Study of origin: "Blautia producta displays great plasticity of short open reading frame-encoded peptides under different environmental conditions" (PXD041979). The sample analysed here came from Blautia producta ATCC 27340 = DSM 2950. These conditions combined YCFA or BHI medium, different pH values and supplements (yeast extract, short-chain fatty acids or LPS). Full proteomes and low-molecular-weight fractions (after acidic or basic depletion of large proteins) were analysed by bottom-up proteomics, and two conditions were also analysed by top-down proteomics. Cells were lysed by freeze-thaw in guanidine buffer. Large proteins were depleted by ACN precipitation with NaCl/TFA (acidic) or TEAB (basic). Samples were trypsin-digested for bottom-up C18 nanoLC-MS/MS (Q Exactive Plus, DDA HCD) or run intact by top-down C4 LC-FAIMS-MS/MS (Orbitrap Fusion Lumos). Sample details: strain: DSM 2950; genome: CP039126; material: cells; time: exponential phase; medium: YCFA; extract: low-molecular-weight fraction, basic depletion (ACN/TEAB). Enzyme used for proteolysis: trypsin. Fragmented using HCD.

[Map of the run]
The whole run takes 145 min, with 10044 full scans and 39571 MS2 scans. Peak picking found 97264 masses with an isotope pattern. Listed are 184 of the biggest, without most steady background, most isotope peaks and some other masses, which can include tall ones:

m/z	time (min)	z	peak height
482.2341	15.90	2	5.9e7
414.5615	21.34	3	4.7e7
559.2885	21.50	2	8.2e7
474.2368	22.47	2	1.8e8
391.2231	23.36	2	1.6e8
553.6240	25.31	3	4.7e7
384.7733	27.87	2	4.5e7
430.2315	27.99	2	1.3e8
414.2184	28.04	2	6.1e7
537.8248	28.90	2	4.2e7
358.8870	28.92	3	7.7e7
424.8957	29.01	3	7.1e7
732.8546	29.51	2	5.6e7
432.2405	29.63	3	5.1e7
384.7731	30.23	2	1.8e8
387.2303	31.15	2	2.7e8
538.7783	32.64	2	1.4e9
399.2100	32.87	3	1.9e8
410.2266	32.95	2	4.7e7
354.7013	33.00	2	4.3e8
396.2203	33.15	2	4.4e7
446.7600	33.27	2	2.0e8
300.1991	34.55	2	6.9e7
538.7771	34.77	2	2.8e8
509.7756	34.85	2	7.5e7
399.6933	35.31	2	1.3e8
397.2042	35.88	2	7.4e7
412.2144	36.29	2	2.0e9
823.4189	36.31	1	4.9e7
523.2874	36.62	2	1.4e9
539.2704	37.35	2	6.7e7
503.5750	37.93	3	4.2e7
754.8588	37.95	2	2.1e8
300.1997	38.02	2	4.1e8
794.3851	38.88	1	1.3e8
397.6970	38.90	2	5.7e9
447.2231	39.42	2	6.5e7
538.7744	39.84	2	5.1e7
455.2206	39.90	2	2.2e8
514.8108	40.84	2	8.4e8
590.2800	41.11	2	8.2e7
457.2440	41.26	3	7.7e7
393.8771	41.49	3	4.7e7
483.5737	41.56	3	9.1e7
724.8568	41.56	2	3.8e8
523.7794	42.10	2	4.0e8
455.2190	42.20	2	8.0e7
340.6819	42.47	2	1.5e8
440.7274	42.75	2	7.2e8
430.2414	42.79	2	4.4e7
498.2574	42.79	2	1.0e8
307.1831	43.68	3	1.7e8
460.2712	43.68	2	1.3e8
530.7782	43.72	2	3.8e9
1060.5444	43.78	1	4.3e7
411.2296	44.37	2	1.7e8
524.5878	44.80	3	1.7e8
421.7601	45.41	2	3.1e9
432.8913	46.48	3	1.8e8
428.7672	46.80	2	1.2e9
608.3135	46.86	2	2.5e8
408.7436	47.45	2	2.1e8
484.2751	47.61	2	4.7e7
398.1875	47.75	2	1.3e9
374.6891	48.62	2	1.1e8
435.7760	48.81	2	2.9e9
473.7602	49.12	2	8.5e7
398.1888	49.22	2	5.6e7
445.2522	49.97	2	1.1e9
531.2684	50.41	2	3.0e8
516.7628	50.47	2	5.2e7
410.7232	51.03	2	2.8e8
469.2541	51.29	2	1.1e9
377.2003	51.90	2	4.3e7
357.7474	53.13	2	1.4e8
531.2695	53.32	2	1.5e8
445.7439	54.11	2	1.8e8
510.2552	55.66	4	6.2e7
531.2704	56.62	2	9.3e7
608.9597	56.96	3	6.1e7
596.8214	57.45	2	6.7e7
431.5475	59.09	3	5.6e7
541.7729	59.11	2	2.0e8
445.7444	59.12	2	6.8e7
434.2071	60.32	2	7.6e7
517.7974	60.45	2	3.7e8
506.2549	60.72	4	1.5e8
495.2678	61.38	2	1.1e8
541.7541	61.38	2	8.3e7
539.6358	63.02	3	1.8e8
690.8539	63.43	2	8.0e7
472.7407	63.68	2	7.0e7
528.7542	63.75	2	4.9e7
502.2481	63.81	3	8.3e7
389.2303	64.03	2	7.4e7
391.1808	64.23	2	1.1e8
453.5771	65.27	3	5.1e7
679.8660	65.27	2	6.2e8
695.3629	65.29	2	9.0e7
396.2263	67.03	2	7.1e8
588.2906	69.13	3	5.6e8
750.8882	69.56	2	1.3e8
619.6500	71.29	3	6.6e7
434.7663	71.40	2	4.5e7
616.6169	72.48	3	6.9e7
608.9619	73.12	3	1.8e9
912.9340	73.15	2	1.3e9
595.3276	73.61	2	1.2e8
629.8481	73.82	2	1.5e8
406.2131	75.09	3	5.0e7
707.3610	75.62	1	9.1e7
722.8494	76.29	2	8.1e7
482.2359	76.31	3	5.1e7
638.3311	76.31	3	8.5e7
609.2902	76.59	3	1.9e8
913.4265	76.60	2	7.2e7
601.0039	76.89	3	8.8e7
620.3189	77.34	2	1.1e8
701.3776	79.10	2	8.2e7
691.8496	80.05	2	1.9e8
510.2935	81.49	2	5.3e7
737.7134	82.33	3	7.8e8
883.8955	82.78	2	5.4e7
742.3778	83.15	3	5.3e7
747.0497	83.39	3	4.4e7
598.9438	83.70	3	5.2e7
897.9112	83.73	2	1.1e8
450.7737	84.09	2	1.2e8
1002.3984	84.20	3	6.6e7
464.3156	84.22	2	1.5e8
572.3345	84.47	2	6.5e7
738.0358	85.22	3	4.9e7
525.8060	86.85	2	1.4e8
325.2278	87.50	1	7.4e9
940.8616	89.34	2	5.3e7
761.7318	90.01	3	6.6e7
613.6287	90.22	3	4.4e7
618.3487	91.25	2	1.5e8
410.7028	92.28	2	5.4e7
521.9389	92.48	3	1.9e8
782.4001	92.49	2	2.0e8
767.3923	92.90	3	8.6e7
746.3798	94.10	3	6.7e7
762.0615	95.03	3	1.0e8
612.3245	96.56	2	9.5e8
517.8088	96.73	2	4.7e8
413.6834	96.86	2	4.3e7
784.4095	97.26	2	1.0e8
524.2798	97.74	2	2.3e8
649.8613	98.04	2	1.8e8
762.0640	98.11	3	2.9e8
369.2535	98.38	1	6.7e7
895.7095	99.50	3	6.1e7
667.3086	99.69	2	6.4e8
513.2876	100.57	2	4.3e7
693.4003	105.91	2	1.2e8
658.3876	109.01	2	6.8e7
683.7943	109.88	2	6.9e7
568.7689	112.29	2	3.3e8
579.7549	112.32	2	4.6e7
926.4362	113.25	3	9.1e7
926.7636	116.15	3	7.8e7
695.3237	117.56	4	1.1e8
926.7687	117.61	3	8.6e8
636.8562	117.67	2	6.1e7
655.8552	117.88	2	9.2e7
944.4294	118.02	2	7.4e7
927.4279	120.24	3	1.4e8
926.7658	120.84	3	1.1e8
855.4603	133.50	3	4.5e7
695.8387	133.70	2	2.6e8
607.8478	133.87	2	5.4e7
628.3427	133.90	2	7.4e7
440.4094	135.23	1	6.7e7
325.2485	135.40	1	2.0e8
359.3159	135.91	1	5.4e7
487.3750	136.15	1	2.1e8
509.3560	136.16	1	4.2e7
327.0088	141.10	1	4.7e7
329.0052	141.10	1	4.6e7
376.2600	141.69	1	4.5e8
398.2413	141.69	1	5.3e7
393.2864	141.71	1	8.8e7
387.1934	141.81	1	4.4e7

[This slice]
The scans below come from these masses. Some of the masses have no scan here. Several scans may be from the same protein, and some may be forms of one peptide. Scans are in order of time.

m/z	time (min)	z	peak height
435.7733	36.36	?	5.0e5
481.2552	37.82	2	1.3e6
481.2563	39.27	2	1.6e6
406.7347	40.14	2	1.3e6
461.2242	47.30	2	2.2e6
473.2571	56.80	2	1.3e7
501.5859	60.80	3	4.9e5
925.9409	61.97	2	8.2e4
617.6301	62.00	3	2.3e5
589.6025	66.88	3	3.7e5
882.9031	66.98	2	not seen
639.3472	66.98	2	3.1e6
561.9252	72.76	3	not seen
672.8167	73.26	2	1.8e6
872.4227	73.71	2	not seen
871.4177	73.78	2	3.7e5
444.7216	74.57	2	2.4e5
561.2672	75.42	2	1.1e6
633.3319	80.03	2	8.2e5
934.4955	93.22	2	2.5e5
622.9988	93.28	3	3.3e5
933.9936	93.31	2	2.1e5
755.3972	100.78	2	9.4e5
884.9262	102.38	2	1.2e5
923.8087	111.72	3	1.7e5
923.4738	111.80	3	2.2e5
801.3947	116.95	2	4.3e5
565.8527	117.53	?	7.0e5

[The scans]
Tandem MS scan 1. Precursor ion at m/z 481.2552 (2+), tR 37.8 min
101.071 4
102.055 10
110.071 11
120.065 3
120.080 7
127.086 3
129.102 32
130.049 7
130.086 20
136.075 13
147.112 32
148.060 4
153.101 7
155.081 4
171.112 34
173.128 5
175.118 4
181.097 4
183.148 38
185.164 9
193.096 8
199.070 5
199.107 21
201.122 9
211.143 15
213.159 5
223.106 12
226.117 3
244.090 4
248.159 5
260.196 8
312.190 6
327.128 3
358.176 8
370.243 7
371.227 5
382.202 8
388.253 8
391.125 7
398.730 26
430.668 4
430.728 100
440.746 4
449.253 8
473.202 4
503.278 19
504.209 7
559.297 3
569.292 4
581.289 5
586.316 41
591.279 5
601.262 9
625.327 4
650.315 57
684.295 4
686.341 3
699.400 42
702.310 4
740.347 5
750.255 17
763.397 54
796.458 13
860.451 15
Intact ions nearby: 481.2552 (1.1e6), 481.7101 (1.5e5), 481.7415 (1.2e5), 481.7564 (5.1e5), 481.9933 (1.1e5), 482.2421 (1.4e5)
Fragment annotation: {"immonium Q": 101.071, "y1-H2O": 129.102, "y1-NH3": 130.086, "y1": 147.112, "a2": 171.112, "b2-H2O": 181.097, "int PI-CO": 183.148, "b2": 199.107, "int PI": 211.143, "int DQ": 244.090, "y2": 260.196, "b3": 312.190, "int PIM(ox)": 358.176, "y3-H2O": 370.243, "y3-NH3": 371.227, "y6++": 382.202, "y3": 388.253, "int M(ox)DQ": 391.125, "y7-CH4SO++": 398.730, "y7++": 430.728, "prec-CH4SO++": 449.253, "int PIM(ox)D": 473.202, "y4": 503.278, "int IM(ox)DQ": 504.209, "y5-CH4SO": 586.316, "int PIM(ox)DQ": 601.262, "y5": 650.315, "b6-H2O": 684.295, "y6-CH4SO": 699.400, "b6": 702.310, "y6": 763.397, "y7-CH4SO": 796.458, "y7": 860.451}
Proposed sequence: TPIM(ox)DQLK [firm]
Protein: 2,3-bisphosphoglycerate-independent phosphoglycerate mutase (gpmI, A0ABX6JFP1)

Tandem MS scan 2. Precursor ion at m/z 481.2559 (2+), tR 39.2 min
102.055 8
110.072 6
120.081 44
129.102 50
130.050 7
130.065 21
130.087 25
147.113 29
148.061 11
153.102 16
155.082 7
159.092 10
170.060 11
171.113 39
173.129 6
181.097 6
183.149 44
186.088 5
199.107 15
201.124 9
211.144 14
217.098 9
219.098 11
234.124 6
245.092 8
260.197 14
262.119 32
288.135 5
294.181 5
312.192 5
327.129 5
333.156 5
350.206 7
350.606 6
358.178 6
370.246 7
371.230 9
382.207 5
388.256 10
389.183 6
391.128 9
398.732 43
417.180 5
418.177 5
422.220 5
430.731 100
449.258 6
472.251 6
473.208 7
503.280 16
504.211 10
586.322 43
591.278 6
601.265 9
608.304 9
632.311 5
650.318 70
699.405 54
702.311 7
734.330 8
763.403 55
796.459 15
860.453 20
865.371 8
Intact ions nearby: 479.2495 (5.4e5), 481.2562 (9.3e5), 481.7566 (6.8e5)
Same precursor as scan 1. The peaks in common include scan 1's y2, y3, y4, y5, y6, y6++, y7 and y7++.
Fragment annotation: {"y1-H2O": 129.102, "y1-NH3": 130.087, "y1": 147.113, "a2": 171.113, "b2-H2O": 181.097, "int PI-CO": 183.149, "b2": 199.107, "int PI": 211.144, "y2": 260.197, "b3-H2O": 294.181, "b3": 312.192, "y6-CH4SO++": 350.206, "int PIM(ox)": 358.178, "y3-H2O": 370.246, "y3-NH3": 371.230, "y6++": 382.207, "y3": 388.256, "int M(ox)DQ": 391.128, "y7-CH4SO++": 398.732, "y7-NH3++": 422.220, "y7++": 430.731, "prec-CH4SO++": 449.258, "prec-H2O++": 472.251, "int PIM(ox)D": 473.208, "y4": 503.280, "int IM(ox)DQ": 504.211, "y5-CH4SO": 586.322, "int PIM(ox)DQ": 601.265, "y5-H2O": 632.311, "y5": 650.318, "y6-CH4SO": 699.405, "b6": 702.311, "y6": 763.403, "y7-CH4SO": 796.459, "y7": 860.453}
Proposed sequence: TPIM(ox)DQLK [firm]
Protein: 2,3-bisphosphoglycerate-independent phosphoglycerate mutase (gpmI, A0ABX6JFP1)

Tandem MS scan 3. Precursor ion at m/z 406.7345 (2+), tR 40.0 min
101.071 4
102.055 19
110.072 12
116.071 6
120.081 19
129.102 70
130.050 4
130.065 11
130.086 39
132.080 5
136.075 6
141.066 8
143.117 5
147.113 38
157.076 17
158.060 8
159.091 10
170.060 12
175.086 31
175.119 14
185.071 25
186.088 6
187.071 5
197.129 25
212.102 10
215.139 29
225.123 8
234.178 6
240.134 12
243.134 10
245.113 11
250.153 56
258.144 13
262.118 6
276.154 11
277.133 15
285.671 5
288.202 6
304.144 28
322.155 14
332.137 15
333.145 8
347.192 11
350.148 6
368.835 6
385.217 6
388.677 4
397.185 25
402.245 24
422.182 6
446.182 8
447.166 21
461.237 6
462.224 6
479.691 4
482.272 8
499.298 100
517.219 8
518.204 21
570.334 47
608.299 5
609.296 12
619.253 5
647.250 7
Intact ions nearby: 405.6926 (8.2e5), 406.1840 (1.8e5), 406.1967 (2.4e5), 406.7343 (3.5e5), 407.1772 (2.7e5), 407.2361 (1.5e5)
Fragment annotation: {"a1": 102.055, "y1": 175.119, "a2": 215.139, "b2-H2O": 225.123, "b2": 243.134, "y4++": 250.153, "y5++": 285.671, "y2": 288.202, "y3-NH3": 385.217, "y3": 402.245, "y4-NH3": 482.272, "y4": 499.298, "y5": 570.334}
Proposed sequence: ELAPNIR [firm]
Protein: Spermidine/putrescine ABC transporter substrate-binding protein (GXM18_28525, A0ABX6JG16)

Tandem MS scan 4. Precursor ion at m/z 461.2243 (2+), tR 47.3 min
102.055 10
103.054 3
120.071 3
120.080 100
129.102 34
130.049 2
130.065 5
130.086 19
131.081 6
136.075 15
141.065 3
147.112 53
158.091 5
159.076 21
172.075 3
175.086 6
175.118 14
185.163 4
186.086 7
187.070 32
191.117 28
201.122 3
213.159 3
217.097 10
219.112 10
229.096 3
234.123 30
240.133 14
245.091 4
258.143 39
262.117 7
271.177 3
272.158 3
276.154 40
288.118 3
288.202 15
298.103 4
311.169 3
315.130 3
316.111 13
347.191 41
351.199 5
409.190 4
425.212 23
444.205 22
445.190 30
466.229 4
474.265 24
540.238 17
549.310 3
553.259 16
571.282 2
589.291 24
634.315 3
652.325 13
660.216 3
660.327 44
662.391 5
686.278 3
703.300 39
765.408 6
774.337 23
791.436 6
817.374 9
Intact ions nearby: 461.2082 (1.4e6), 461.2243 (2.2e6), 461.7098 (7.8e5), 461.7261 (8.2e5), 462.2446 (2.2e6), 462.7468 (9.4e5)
Fragment annotation: {"immonium E": 102.055, "immonium F": 120.080, "y1-NH3": 158.091, "y1": 175.118, "a2": 234.123, "b2-NH3": 245.091, "b2": 262.117, "y2-NH3": 271.177, "y2": 288.202, "y4": 474.265, "y5-H2O": 571.282, "y5": 589.291, "y6": 660.327}
Proposed sequence: NFADGELR [good]
Protein: Uncharacterized protein (GXM18_27325, A0ABX6JFG5)

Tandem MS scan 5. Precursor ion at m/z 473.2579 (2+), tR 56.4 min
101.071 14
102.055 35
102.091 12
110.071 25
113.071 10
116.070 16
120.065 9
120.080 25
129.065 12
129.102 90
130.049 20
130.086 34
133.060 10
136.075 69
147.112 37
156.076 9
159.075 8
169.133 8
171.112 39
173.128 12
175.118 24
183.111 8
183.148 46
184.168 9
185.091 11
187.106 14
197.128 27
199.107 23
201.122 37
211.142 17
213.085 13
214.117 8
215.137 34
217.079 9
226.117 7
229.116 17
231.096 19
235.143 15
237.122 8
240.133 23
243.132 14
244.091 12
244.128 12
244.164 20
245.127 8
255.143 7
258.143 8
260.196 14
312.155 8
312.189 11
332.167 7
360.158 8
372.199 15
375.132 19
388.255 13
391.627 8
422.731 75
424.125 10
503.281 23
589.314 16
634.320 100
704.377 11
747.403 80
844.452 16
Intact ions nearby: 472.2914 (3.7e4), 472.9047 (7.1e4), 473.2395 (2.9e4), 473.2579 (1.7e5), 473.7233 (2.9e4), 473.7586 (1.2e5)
Relative to scan 1, this peptide measures about 15.99 Da lighter. The peaks in common include scan 1's b2, b3, y1, y2, y3 and y4. Moved by the same mass, divided by the ion's charge: scan 1's y5 to 634.320, y6 to 747.403, y7 to 844.452, y7++ to 422.731.
Fragment annotation: {"immonium Q": 101.071, "y1-H2O": 129.102, "y1-NH3": 130.086, "y1": 147.112, "a2": 171.112, "b2": 199.107, "y2": 260.196, "b3": 312.189, "int IMD": 360.158, "int MDQ": 375.132, "y3": 388.255, "y7++": 422.731, "y4": 503.281, "y5": 634.320, "y6": 747.403, "y7": 844.452}
Proposed sequence: TPIMDQLK [firm]
Protein: 2,3-bisphosphoglycerate-independent phosphoglycerate mutase (gpmI, A0ABX6JFP1)

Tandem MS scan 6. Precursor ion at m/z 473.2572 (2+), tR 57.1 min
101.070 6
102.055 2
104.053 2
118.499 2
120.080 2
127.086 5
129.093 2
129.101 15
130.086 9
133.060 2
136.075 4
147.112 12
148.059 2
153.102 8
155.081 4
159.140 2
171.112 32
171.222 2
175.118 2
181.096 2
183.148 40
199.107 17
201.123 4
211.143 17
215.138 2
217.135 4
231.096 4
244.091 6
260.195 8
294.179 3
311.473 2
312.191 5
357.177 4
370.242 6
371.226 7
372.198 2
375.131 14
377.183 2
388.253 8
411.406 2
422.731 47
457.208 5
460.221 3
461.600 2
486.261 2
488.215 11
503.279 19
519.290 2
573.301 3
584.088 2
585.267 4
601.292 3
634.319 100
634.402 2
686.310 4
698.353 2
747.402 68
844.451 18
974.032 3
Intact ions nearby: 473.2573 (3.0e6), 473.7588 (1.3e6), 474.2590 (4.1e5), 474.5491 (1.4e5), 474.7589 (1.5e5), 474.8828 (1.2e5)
The same precursor as scan 5. Shared peaks include scan 5's y1, y2, y3, y4, y5, y6, y7 and y7++.
Fragment annotation: {"immonium Q": 101.070, "immonium M": 104.053, "y1-H2O": 129.101, "y1-NH3": 130.086, "y1": 147.112, "a2": 171.112, "b2-H2O": 181.096, "int PI-CO": 183.148, "b2": 199.107, "int PI": 211.143, "int DQ": 244.091, "y2": 260.195, "b3-H2O": 294.179, "b3": 312.191, "int DQL": 357.177, "y3-H2O": 370.242, "y3-NH3": 371.226, "int MDQ": 375.131, "y3": 388.253, "y7++": 422.731, "int PIMD": 457.208, "int IMDQ": 488.215, "y4": 503.279, "int PIMDQ": 585.267, "y5": 634.319, "b6": 686.310, "int PIMDQL": 698.353, "y6": 747.402, "y7": 844.451}
Proposed sequence: TPIMDQLK [firm]
Protein: 2,3-bisphosphoglycerate-independent phosphoglycerate mutase (gpmI, A0ABX6JFP1)

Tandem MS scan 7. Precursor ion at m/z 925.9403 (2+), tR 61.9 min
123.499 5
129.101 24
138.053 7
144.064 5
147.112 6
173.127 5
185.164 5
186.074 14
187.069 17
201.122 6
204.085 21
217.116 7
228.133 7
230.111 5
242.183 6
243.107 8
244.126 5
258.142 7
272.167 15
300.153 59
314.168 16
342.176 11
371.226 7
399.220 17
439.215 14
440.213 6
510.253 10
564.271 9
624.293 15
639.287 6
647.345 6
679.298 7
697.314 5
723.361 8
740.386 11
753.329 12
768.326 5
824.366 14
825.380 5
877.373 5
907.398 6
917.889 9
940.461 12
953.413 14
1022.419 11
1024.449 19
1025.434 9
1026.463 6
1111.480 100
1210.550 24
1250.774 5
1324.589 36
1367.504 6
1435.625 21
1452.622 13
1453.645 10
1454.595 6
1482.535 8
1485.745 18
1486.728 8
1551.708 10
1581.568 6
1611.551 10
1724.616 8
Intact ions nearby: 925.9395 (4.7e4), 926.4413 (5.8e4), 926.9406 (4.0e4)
Fragment annotation: {"y1-H2O": 129.101, "y1": 147.112, "b2": 187.069, "int VQ": 228.133, "int QN": 243.107, "y2-H2O": 258.142, "b3": 300.153, "int VQN": 342.176, "a4": 371.226, "b4": 399.220, "y3": 439.215, "y4": 510.253, "b6-NH3": 624.293, "y5": 639.287, "b7-NH3": 723.361, "b7": 740.386, "y6": 753.329, "y7": 824.366, "y8": 953.413, "y9": 1024.449, "y10": 1111.480, "y11": 1210.550, "y12": 1324.589, "y13-NH3": 1435.625, "y14": 1551.708}
Proposed sequence: GEIVQNVSAEANEAYEK [firm]
Protein: Spermidine/putrescine ABC transporter substrate-binding protein (GXM18_28525, A0ABX6JG16)

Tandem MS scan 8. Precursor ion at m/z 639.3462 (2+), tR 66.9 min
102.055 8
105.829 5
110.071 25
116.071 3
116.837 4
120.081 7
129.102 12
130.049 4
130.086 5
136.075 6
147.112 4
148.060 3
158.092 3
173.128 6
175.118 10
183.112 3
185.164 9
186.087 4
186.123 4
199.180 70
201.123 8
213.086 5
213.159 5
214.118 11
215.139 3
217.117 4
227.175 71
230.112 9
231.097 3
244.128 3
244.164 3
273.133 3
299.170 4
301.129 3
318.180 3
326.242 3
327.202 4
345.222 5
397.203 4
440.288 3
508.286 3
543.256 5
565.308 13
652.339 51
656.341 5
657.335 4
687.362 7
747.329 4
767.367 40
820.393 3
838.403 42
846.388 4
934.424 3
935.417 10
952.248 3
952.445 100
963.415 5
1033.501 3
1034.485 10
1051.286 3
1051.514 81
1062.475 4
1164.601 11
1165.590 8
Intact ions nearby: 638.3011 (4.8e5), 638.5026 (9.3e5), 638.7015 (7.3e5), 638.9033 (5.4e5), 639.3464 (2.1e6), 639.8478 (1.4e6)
Fragment annotation: {"immonium Y": 136.075, "y1-NH3": 158.092, "y1": 175.118, "int LV-CO": 185.164, "int NA": 186.087, "int VN-CO": 186.123, "a2": 199.180, "int LV": 213.159, "int VN": 214.118, "b2": 227.175, "b3": 326.242, "int LVN": 327.202, "y3": 345.222, "b4": 440.288, "y4": 508.286, "y5": 565.308, "y6": 652.339, "y7": 767.367, "y8-H2O": 820.393, "y8": 838.403, "y9-NH3": 935.417, "y9": 952.445, "y10-H2O": 1033.501, "y10-NH3": 1034.485, "y10": 1051.514, "y11": 1164.601}
Proposed sequence: ILVNADSGYGLR [firm]
Protein: 2,3-bisphosphoglycerate-independent phosphoglycerate mutase (gpmI, A0ABX6JFP1)

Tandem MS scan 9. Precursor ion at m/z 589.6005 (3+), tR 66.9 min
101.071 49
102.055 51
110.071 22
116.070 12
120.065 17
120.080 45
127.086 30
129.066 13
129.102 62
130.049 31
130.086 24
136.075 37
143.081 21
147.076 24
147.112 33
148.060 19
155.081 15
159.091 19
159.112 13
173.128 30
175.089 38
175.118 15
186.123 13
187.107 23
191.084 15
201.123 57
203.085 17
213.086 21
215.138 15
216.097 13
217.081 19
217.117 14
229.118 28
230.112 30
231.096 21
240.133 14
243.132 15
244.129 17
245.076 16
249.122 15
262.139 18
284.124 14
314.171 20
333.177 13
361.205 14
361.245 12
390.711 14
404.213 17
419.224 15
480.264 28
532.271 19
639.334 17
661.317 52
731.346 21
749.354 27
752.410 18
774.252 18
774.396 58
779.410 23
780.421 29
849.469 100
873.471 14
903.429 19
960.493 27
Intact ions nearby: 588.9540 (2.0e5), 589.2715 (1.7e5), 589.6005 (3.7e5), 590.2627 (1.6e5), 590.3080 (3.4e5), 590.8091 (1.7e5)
Fragment annotation: {"immonium Q": 101.071, "immonium E": 102.055, "y1-H2O": 129.102, "y1-NH3": 130.086, "y1": 147.112, "a2": 191.084, "y3": 333.177, "y4": 404.213, "y5": 532.271, "y6": 661.317, "y7": 774.396, "y8": 873.471, "y9": 960.493}
Proposed sequence: SMN(deam)EEDVSVIEQAGEK selected as M+1 [fair] / SMNEEDVSVIEQAGEK selected as M+2 [speculative]
Protein: Spermidine/putrescine ABC transporter substrate-binding protein (GXM18_28525, A0ABX6JG16)

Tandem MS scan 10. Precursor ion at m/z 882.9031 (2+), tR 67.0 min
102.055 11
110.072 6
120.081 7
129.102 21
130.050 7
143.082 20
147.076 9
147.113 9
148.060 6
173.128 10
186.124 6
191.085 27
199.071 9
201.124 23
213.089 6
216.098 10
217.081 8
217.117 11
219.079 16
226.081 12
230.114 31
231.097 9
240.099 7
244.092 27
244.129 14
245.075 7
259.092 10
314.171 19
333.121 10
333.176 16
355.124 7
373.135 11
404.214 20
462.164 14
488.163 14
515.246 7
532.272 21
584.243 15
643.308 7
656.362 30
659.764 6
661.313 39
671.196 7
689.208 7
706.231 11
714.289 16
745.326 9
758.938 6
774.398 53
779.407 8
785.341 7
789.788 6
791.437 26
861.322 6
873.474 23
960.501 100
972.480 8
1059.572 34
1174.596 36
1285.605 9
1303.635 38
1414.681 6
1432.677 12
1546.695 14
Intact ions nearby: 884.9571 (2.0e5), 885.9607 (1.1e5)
Fragment annotation: {"immonium E": 102.055, "y1-H2O": 129.102, "y1": 147.113, "a2": 191.085, "int NE-CO": 216.098, "int ED-CO": 217.081, "b2": 219.079, "int NE-H2O": 226.081, "int EE-CO": 231.097, "int NE": 244.092, "int ED": 245.075, "int EE": 259.092, "b3": 333.121, "y3": 333.176, "int NEE-H2O": 355.124, "int NEE": 373.135, "y4": 404.214, "b4": 462.164, "int NEED": 488.163, "y5-NH3": 515.246, "y5": 532.272, "y6-H2O": 643.308, "y6": 661.313, "b6-NH3": 689.208, "b6": 706.231, "y7": 774.398, "y8": 873.474, "y9": 960.501, "y10": 1059.572, "y11": 1174.596, "y12": 1303.635, "y13": 1432.677}
Proposed sequence: SMNEEDVSVIEQAGEK [firm]
Protein: Spermidine/putrescine ABC transporter substrate-binding protein (GXM18_28525, A0ABX6JG16)

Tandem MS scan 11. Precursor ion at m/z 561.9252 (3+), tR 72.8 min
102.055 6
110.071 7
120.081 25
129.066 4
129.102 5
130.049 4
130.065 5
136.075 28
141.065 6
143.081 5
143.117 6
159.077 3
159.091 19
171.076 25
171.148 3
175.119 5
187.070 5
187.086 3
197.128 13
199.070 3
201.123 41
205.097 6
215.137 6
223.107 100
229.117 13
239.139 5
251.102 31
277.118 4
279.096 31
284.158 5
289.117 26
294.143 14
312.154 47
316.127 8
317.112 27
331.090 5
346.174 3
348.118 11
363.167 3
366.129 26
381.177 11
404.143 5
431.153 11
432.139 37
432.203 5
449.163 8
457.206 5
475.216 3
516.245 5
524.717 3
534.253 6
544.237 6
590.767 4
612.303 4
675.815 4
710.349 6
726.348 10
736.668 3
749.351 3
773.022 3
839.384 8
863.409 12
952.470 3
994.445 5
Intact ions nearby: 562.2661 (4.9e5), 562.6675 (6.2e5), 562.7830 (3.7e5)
Fragment annotation: {"immonium E": 102.055, "immonium H": 110.071, "immonium F": 120.081, "a2": 159.077, "immonium W": 159.091, "b2": 187.070, "b3-H2O": 316.127, "y7++": 432.203, "y9++": 590.767, "y5": 612.303, "y11++": 675.815, "y6": 726.348, "y12++": 749.351, "y7": 863.409, "y8": 994.445}
Proposed sequence: ADFGIWMHNNPERP [good]
Protein: Uncharacterized protein (GXM18_27325, A0ABX6JFG5)

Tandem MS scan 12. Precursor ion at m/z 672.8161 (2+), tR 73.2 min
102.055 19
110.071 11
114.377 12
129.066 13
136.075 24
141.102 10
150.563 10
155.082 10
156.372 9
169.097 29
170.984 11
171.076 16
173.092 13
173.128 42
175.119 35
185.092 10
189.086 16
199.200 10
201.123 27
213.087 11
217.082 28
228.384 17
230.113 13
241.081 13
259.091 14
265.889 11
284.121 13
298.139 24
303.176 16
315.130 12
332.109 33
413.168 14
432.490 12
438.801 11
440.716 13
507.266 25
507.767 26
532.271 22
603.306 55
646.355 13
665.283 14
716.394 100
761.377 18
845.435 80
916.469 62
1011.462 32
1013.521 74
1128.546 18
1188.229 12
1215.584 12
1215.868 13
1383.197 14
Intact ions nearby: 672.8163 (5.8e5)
Fragment annotation: {"immonium E": 102.055, "int PA-CO": 141.102, "int PA": 169.097, "y1": 175.119, "int DP-CO": 185.092, "a2": 189.086, "int DP": 213.087, "b2": 217.082, "int DPA": 284.121, "int PAE": 298.139, "b3": 332.109, "int DPAE": 413.168, "y9++": 507.266, "y9++ isotope": 507.767, "y4": 532.271, "y5": 603.306, "y6": 716.394, "y7": 845.435, "y8": 916.469, "y9": 1013.521, "y10": 1128.546}
Proposed sequence: TDDPAELAELDR [firm]
Protein: Uncharacterized protein (GXM18_27325, A0ABX6JFG5)

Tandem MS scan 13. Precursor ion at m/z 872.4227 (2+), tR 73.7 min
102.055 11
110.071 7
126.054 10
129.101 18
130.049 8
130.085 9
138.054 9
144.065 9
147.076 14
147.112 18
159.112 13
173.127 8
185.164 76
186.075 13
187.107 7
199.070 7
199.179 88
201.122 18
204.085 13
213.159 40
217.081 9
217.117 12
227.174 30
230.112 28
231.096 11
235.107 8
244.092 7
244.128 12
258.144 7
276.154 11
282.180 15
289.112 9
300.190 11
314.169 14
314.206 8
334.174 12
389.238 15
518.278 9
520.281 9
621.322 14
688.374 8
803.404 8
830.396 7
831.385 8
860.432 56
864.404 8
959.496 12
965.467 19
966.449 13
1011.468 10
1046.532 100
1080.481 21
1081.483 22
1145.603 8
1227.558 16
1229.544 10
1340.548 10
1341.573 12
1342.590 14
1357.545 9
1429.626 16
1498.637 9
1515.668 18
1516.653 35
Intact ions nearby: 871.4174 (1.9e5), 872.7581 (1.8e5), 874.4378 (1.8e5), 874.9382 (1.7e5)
Fragment annotation: {"immonium E": 102.055, "y1-H2O": 129.101, "y1-NH3": 130.085, "y1": 147.112, "a2": 199.179, "b2": 227.174, "y2-H2O": 258.144, "y2": 276.154, "b3": 314.206, "y3": 389.238, "y4": 520.281, "y5": 621.322, "y7": 864.404, "y8": 965.467, "y9": 1080.481, "y9 isotope": 1081.483, "y10": 1227.558, "y11": 1342.590, "y12": 1429.626, "y13-H2O": 1498.637, "y13": 1516.653}
Proposed sequence: IISSN(deam)FDTNETMLEK selected as M+1 [fair] / IISSNFDTNETMLEK selected as M+2 [speculative]
Protein: Spermidine/putrescine ABC transporter substrate-binding protein (GXM18_28525, A0ABX6JG16)

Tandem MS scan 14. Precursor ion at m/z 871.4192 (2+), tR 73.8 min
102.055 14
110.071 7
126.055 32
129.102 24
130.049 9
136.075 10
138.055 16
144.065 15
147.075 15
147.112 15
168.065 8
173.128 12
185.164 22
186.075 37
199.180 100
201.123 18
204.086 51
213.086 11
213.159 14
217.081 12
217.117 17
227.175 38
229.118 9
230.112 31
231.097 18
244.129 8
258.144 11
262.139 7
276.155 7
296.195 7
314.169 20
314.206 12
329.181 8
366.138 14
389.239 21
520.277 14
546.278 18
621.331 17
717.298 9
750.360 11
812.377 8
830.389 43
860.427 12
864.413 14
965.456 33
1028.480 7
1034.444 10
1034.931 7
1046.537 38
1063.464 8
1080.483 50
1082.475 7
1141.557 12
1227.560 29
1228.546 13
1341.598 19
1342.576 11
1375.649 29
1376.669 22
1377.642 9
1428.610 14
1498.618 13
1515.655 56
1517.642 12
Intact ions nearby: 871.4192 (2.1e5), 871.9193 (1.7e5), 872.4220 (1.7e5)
Fragment annotation: {"immonium E": 102.055, "y1-H2O": 129.102, "y1": 147.112, "int IS-CO": 173.128, "a2": 199.180, "int IS": 201.123, "int ET-H2O": 213.086, "int DT": 217.081, "b2": 227.175, "int ET": 231.097, "y2-H2O": 258.144, "y2": 276.155, "b3-H2O": 296.195, "b3": 314.206, "y3": 389.239, "y4": 520.277, "y5": 621.331, "y6": 750.360, "y7": 864.413, "y8": 965.456, "y9-NH3": 1063.464, "y9": 1080.483, "y10": 1227.560, "y11": 1341.598, "y12": 1428.610, "y13-NH3": 1498.618, "y13": 1515.655}
Proposed sequence: IISSNFDTNETMLEK [firm]
Protein: Spermidine/putrescine ABC transporter substrate-binding protein (GXM18_28525, A0ABX6JG16)

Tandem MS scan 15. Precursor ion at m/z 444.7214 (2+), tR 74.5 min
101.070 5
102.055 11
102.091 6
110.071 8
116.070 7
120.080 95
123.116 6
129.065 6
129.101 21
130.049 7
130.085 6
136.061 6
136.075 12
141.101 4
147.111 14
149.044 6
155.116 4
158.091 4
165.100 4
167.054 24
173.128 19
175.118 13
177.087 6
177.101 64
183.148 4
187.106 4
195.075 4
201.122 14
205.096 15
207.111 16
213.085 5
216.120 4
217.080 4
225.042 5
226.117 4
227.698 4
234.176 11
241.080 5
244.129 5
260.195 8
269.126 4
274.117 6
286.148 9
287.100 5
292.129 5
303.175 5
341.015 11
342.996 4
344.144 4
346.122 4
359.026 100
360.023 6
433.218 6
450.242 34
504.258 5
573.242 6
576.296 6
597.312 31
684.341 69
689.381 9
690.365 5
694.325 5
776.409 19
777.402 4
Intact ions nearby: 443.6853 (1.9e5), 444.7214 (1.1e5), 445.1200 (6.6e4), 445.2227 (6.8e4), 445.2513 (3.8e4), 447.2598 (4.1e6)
Fragment annotation: {"immonium Q": 101.070, "immonium F": 120.080, "y1-NH3": 158.091, "y1": 175.118, "a2": 177.101, "b2": 205.096, "b3-H2O": 274.117, "y2-NH3": 286.148, "b3": 292.129, "y2": 303.175, "y3-NH3": 433.218, "y3": 450.242, "y4": 597.312, "y5": 684.341}
Proposed sequence: GFSFFQR [firm]
Protein: GTPase Obg (obgE, A0ABX6J354)

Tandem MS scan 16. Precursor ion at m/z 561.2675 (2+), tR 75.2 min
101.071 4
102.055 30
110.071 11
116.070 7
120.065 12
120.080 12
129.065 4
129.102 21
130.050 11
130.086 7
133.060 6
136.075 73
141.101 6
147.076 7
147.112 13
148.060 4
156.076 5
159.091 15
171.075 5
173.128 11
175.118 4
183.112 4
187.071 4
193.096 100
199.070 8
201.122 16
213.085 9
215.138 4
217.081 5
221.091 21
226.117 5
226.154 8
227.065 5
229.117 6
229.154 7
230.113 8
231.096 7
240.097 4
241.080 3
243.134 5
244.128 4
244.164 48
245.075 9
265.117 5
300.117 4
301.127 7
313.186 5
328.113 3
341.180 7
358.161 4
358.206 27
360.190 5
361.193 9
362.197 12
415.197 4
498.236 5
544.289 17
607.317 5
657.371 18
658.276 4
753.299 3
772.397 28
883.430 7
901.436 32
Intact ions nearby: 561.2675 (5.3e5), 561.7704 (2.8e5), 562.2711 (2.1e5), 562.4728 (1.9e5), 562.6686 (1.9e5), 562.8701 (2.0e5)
Fragment annotation: {"immonium E": 102.055, "y1-H2O": 129.102, "y1-NH3": 130.086, "immonium Y": 136.075, "y1": 147.112, "immonium W": 159.091, "a2": 193.096, "int DL-CO": 201.122, "int ED-CO": 217.081, "b2": 221.091, "y2-H2O": 226.154, "int ED-H2O": 227.065, "int DL": 229.117, "y2": 244.164, "int ED": 245.075, "int WN": 301.127, "y3-NH3": 341.180, "int EDL": 358.161, "y3": 358.206, "int DLW": 415.197, "y4": 544.289, "y5": 657.371, "y6": 772.397, "y7-H2O": 883.430, "y7": 901.436}
Proposed sequence: GYEDLWNPK [firm]
Protein: Spermidine/putrescine ABC transporter substrate-binding protein (GXM18_28525, A0ABX6JG16)

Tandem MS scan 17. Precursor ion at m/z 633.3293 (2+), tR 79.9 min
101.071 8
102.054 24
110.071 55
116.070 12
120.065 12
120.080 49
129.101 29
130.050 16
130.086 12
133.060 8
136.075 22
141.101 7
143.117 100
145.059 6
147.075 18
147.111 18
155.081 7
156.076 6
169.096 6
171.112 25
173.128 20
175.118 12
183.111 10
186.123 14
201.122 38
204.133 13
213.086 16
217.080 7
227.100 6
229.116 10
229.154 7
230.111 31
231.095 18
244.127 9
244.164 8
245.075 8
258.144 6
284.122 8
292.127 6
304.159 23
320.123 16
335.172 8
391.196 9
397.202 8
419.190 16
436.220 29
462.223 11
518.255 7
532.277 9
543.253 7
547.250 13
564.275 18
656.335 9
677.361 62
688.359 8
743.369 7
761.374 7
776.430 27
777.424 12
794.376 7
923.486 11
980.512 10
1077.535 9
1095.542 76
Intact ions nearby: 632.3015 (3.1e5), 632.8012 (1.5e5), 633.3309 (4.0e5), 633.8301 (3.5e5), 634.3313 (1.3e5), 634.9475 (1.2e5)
Fragment annotation: {"immonium Q": 101.071, "immonium F": 120.080, "y1-H2O": 129.101, "y1-NH3": 130.086, "a2": 143.117, "y1": 147.111, "b2": 171.112, "y2-H2O": 186.123, "y2": 204.133, "int QT": 230.111, "a3": 258.144, "int N(deam)GF": 320.123, "y3": 335.172, "y4-NH3": 419.190, "y4": 436.220, "y5-NH3": 547.250, "y5": 564.275, "y6": 677.361, "y7": 776.430, "y8": 923.486, "y9": 980.512, "y10-H2O": 1077.535, "y10": 1095.542}
Proposed sequence: AVN(deam)GFVLQTMGK [firm]
Protein: Spermidine/putrescine ABC transporter substrate-binding protein (GXM18_28525, A0ABX6JG16)

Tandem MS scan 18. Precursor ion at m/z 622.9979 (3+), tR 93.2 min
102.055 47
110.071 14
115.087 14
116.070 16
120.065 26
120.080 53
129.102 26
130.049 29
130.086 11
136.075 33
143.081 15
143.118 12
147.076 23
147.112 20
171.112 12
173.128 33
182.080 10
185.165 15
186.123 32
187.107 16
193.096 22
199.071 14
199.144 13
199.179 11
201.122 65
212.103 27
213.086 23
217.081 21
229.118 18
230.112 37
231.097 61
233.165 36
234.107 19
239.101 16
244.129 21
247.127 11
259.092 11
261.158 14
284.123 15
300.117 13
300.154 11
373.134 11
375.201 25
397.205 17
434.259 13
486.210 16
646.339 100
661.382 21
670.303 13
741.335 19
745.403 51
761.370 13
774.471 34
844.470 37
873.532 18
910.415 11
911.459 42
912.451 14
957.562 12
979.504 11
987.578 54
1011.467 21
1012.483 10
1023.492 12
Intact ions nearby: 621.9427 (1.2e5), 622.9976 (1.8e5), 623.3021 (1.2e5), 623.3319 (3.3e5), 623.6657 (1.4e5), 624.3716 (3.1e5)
Fragment annotation: {"a2": 115.087, "y2-NH3++": 116.070, "y1-H2O": 129.102, "y1-NH3": 130.086, "b2": 143.081, "y1": 147.112, "a3": 230.112, "int PDS": 300.117, "b4": 373.134, "y4": 434.259, "b5": 486.210, "y6": 646.339, "y7": 745.403, "y8": 844.470, "b9": 910.415, "y9": 957.562, "b10": 1023.492}
Proposed sequence: AADDLVNPNLVVPDSVTK [firm]
Protein: Spermidine/putrescine ABC transporter substrate-binding protein (GXM18_28525, A0ABX6JG16)

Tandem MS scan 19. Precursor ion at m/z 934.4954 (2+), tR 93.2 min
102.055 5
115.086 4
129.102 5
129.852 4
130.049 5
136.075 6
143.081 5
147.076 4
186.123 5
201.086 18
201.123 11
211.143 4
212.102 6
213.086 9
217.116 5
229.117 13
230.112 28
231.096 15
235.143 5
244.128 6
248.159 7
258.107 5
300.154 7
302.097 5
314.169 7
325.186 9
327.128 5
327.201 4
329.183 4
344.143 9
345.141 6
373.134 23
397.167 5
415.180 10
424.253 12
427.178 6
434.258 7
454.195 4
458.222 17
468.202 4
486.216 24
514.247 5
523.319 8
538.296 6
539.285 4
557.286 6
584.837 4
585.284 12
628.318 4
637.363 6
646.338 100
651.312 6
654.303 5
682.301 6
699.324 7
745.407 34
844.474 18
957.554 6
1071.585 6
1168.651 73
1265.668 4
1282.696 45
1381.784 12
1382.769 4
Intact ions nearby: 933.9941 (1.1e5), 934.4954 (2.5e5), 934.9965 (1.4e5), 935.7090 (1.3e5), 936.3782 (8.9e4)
Fragment annotation: {"a2": 115.086, "y1-H2O": 129.102, "b2": 143.081, "int VT": 201.123, "int NP": 212.102, "int PD": 213.086, "int DL": 229.117, "a3": 230.112, "y2": 248.159, "b3": 258.107, "int ADD": 302.097, "int PNL": 325.186, "int LVN": 327.201, "int DDL": 344.143, "a4": 345.141, "b4": 373.134, "int ADDL": 415.180, "int LVNP": 424.253, "y4": 434.258, "a5": 458.222, "b5-H2O": 468.202, "b5": 486.216, "int PNLVV": 523.319, "a6": 557.286, "b6": 585.284, "y6-H2O": 628.318, "y6": 646.338, "b7-NH3": 682.301, "b7": 699.324, "y7": 745.407, "y8": 844.474, "y9": 957.554, "y10": 1071.585, "y11": 1168.651, "y12-NH3": 1265.668, "y12": 1282.696}
Proposed sequence: AADDLVNPNLVVPDSVTK selected as M+1 [firm]
Protein: Spermidine/putrescine ABC transporter substrate-binding protein (GXM18_28525, A0ABX6JG16)

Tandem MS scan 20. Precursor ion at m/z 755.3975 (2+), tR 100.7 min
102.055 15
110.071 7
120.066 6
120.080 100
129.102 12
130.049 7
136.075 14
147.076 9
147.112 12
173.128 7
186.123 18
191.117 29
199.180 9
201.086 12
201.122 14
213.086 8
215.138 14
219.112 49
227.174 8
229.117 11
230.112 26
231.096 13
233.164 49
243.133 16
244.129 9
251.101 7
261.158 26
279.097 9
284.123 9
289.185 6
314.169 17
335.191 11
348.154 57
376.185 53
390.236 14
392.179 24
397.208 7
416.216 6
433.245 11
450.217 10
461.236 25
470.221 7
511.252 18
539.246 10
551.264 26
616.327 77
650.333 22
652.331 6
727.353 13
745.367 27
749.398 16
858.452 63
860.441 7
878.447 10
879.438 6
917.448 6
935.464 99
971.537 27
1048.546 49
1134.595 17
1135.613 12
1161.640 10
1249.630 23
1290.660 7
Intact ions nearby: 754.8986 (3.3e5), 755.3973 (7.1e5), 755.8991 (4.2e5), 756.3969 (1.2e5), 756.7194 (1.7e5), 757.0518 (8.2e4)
Fragment annotation: {"immonium E": 102.055, "immonium F": 120.080, "y1-H2O": 129.102, "immonium Y": 136.075, "y1": 147.112, "int IL-CO": 199.180, "y2-NH3": 201.122, "int ET-H2O": 213.086, "int LE-CO": 215.138, "int IL": 227.174, "int LD": 229.117, "int ET": 231.096, "a2": 233.164, "int LE": 243.133, "int TAA": 244.129, "int DY-CO": 251.101, "b2": 261.158, "int DY": 279.097, "y3": 289.185, "b3": 376.185, "y4": 390.236, "int LDY": 392.179, "int PETAA": 470.221, "a4": 511.252, "b4": 539.246, "y6": 616.327, "b5": 652.331, "y7-H2O": 727.353, "y7": 745.367, "y8": 858.452, "y9": 971.537, "y10": 1134.595, "y11": 1249.630}
Proposed sequence: FLDYILEPETAAK [firm]
Protein: Spermidine/putrescine ABC transporter substrate-binding protein (GXM18_28525, A0ABX6JG16)

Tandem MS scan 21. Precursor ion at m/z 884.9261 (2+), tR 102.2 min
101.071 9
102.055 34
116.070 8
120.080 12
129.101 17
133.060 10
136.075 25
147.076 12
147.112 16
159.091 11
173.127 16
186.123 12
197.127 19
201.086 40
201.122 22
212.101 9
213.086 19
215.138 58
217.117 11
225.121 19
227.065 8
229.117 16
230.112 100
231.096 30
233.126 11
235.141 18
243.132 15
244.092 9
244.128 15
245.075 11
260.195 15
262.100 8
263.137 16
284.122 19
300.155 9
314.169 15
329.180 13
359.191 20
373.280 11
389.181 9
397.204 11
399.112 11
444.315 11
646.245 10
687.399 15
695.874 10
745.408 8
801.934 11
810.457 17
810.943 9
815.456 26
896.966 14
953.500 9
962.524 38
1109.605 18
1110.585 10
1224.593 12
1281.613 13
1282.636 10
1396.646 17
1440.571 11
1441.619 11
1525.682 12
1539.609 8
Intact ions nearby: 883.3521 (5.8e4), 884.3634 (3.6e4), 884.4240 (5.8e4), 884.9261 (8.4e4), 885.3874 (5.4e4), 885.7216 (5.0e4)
Fragment annotation: {"immonium Q": 101.071, "a1": 102.055, "immonium F": 120.080, "y1-H2O": 129.101, "y1": 147.112, "a2": 215.138, "b2-H2O": 225.121, "b2": 243.132, "y2": 260.195, "int EAL": 314.169, "y3": 373.280, "y4": 444.315, "y6": 687.399, "y7": 815.456, "y8": 962.524}
Proposed sequence: EIEDGDFFQNEALLK selected as M+1 [firm]
Protein: 2,3-bisphosphoglycerate-independent phosphoglycerate mutase (gpmI, A0ABX6JFP1)

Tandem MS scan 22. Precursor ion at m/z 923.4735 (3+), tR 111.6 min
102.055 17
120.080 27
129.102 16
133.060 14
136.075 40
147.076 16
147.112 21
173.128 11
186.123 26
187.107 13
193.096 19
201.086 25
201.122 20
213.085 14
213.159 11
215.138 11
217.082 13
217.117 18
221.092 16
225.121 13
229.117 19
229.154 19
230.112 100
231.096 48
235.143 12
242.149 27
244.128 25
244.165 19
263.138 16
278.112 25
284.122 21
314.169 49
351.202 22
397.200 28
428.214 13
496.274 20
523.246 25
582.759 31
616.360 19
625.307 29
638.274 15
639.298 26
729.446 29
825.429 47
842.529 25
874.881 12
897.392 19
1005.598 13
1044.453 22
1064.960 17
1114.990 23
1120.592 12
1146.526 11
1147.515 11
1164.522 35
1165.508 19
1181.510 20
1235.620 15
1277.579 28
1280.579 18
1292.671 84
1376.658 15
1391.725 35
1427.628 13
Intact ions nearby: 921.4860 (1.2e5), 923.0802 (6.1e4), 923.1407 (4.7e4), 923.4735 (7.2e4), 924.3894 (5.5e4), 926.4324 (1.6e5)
Fragment annotation: {"immonium E": 102.055, "y1-H2O": 129.102, "immonium Y": 136.075, "y1": 147.112, "b2-NH3": 225.121, "y2-NH3": 229.154, "b2": 242.149, "y4++": 244.165, "b10++": 582.759, "y5": 616.360, "b11++": 639.298, "y6": 729.446, "y7": 842.529, "y8": 1005.598, "b10": 1164.522, "b11": 1277.579, "y11": 1292.671, "b12": 1376.658, "y12": 1391.725}
Proposed sequence: IQQTDGKDYDLVVGDDYIIEQIVK selected as M+1 [tentative] / IQQTDGKDYDIVVGDDYIIEQIVK selected as M+1 [tentative]
Protein: Spermidine/putrescine ABC transporter substrate-binding protein (GXM18_28525, A0ABX6JG16)

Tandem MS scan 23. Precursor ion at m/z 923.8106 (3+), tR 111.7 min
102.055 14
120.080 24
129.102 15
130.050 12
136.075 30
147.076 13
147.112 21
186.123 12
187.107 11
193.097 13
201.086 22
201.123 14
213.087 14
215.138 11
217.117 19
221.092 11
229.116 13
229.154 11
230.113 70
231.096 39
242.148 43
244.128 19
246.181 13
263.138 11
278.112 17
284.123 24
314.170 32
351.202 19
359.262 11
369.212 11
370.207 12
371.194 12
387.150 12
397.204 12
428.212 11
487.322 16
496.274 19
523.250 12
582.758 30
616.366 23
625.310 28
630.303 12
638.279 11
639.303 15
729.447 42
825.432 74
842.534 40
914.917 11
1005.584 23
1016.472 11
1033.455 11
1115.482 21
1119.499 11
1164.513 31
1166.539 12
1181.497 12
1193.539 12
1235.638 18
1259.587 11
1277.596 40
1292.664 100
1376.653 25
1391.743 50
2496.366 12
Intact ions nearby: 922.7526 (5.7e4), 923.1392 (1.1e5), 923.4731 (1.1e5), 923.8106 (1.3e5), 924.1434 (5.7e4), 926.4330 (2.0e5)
Fragment annotation: {"immonium E": 102.055, "y1-H2O": 129.102, "immonium Y": 136.075, "y1": 147.112, "int GK": 186.123, "int DL-CO": 201.123, "int DL": 229.116, "y2-NH3": 229.154, "int QT": 230.113, "b2": 242.148, "int KD": 244.128, "y2": 246.181, "y3": 359.262, "b3": 370.207, "int IEQ": 371.194, "int VGDD": 387.150, "y4": 487.322, "b10++": 582.758, "y5": 616.366, "b11-H2O++": 630.303, "b11++": 639.303, "y6": 729.447, "y7": 842.534, "y8": 1005.584, "b10": 1164.513, "y10": 1235.638, "b11-H2O": 1259.587, "b11": 1277.596, "y11": 1292.664, "b12": 1376.653, "y12": 1391.743}
Proposed sequence: IQQTDGKDYDLVVGDDYIIEQIVK selected as M+2 [tentative] / IQQTDGKDYDIVVGDDYIIEQIVK selected as M+2 [tentative]
Protein: Spermidine/putrescine ABC transporter substrate-binding protein (GXM18_28525, A0ABX6JG16)

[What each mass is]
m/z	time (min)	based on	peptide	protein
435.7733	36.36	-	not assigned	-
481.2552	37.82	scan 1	TPIM(ox)DQLK	gpmI
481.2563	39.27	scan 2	TPIM(ox)DQLK	gpmI
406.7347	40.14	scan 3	ELAPNIR	Spermidine/putrescine ABC transporter substrate-binding protein (A0ABX6JG16)
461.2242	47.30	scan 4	NFADGELR	Uncharacterized protein (A0ABX6JFG5)
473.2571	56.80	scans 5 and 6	TPIMDQLK	gpmI
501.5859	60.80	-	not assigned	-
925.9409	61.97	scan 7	GEIVQNVSAEANEAYEK	Spermidine/putrescine ABC transporter substrate-binding protein (A0ABX6JG16)
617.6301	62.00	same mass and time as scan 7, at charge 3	GEIVQNVSAEANEAYEK	Spermidine/putrescine ABC transporter substrate-binding protein (A0ABX6JG16)
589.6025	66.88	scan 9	SMN(deam)EEDVSVIEQAGEK selected as M+1 (uncertain)	Spermidine/putrescine ABC transporter substrate-binding protein (A0ABX6JG16)
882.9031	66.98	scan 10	SMNEEDVSVIEQAGEK	Spermidine/putrescine ABC transporter substrate-binding protein (A0ABX6JG16)
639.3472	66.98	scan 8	ILVNADSGYGLR	gpmI
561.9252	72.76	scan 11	ADFGIWMHNNPERP	Uncharacterized protein (A0ABX6JFG5)
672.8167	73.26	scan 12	TDDPAELAELDR	Uncharacterized protein (A0ABX6JFG5)
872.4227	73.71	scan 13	IISSN(deam)FDTNETMLEK selected as M+1 (uncertain)	Spermidine/putrescine ABC transporter substrate-binding protein (A0ABX6JG16)
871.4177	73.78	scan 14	IISSNFDTNETMLEK	Spermidine/putrescine ABC transporter substrate-binding protein (A0ABX6JG16)
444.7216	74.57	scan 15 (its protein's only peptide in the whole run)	GFSFFQR	obgE (rests on one peptide)
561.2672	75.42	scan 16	GYEDLWNPK	Spermidine/putrescine ABC transporter substrate-binding protein (A0ABX6JG16)
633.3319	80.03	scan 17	AVN(deam)GFVLQTMGK	Spermidine/putrescine ABC transporter substrate-binding protein (A0ABX6JG16)
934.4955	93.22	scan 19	AADDLVNPNLVVPDSVTK selected as M+1	Spermidine/putrescine ABC transporter substrate-binding protein (A0ABX6JG16)
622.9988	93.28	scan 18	AADDLVNPNLVVPDSVTK	Spermidine/putrescine ABC transporter substrate-binding protein (A0ABX6JG16)
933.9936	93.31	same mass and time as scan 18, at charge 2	AADDLVNPNLVVPDSVTK	Spermidine/putrescine ABC transporter substrate-binding protein (A0ABX6JG16)
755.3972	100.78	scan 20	FLDYILEPETAAK	Spermidine/putrescine ABC transporter substrate-binding protein (A0ABX6JG16)
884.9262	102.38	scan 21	EIEDGDFFQNEALLK selected as M+1	gpmI
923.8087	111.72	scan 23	IQQTDGKDYDLVVGDDYIIEQIVK selected as M+2 (I or L uncertain)	Spermidine/putrescine ABC transporter substrate-binding protein (A0ABX6JG16)
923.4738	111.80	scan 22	IQQTDGKDYDLVVGDDYIIEQIVK selected as M+1 (I or L uncertain)	Spermidine/putrescine ABC transporter substrate-binding protein (A0ABX6JG16)
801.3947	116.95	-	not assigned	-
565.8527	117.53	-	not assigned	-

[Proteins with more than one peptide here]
- Scans 1, 2, 5, 6, 8 and 21: 3 peptides of 2,3-bisphosphoglycerate-independent phosphoglycerate mutase (gpmI, A0ABX6JFP1). These scans cover residues 30-37, 85-99 and 469-480 of its 513 residues.
- Scans 3, 7, 9, 10, 13, 14, 16, 17, 18, 19, 20, 22 and 23: 9 peptides of Spermidine/putrescine ABC transporter substrate-binding protein (GXM18_28525, A0ABX6JG16). These scans cover residues 58-96, 153-161, 174-201, 204-210, 277-289 and 302-336 of its 346 residues.
- Scans 4, 11 and 12: 3 peptides of Uncharacterized protein (GXM18_27325, A0ABX6JFG5). These scans cover residues 5-12, 18-29 and 57-70 of its 70 residues.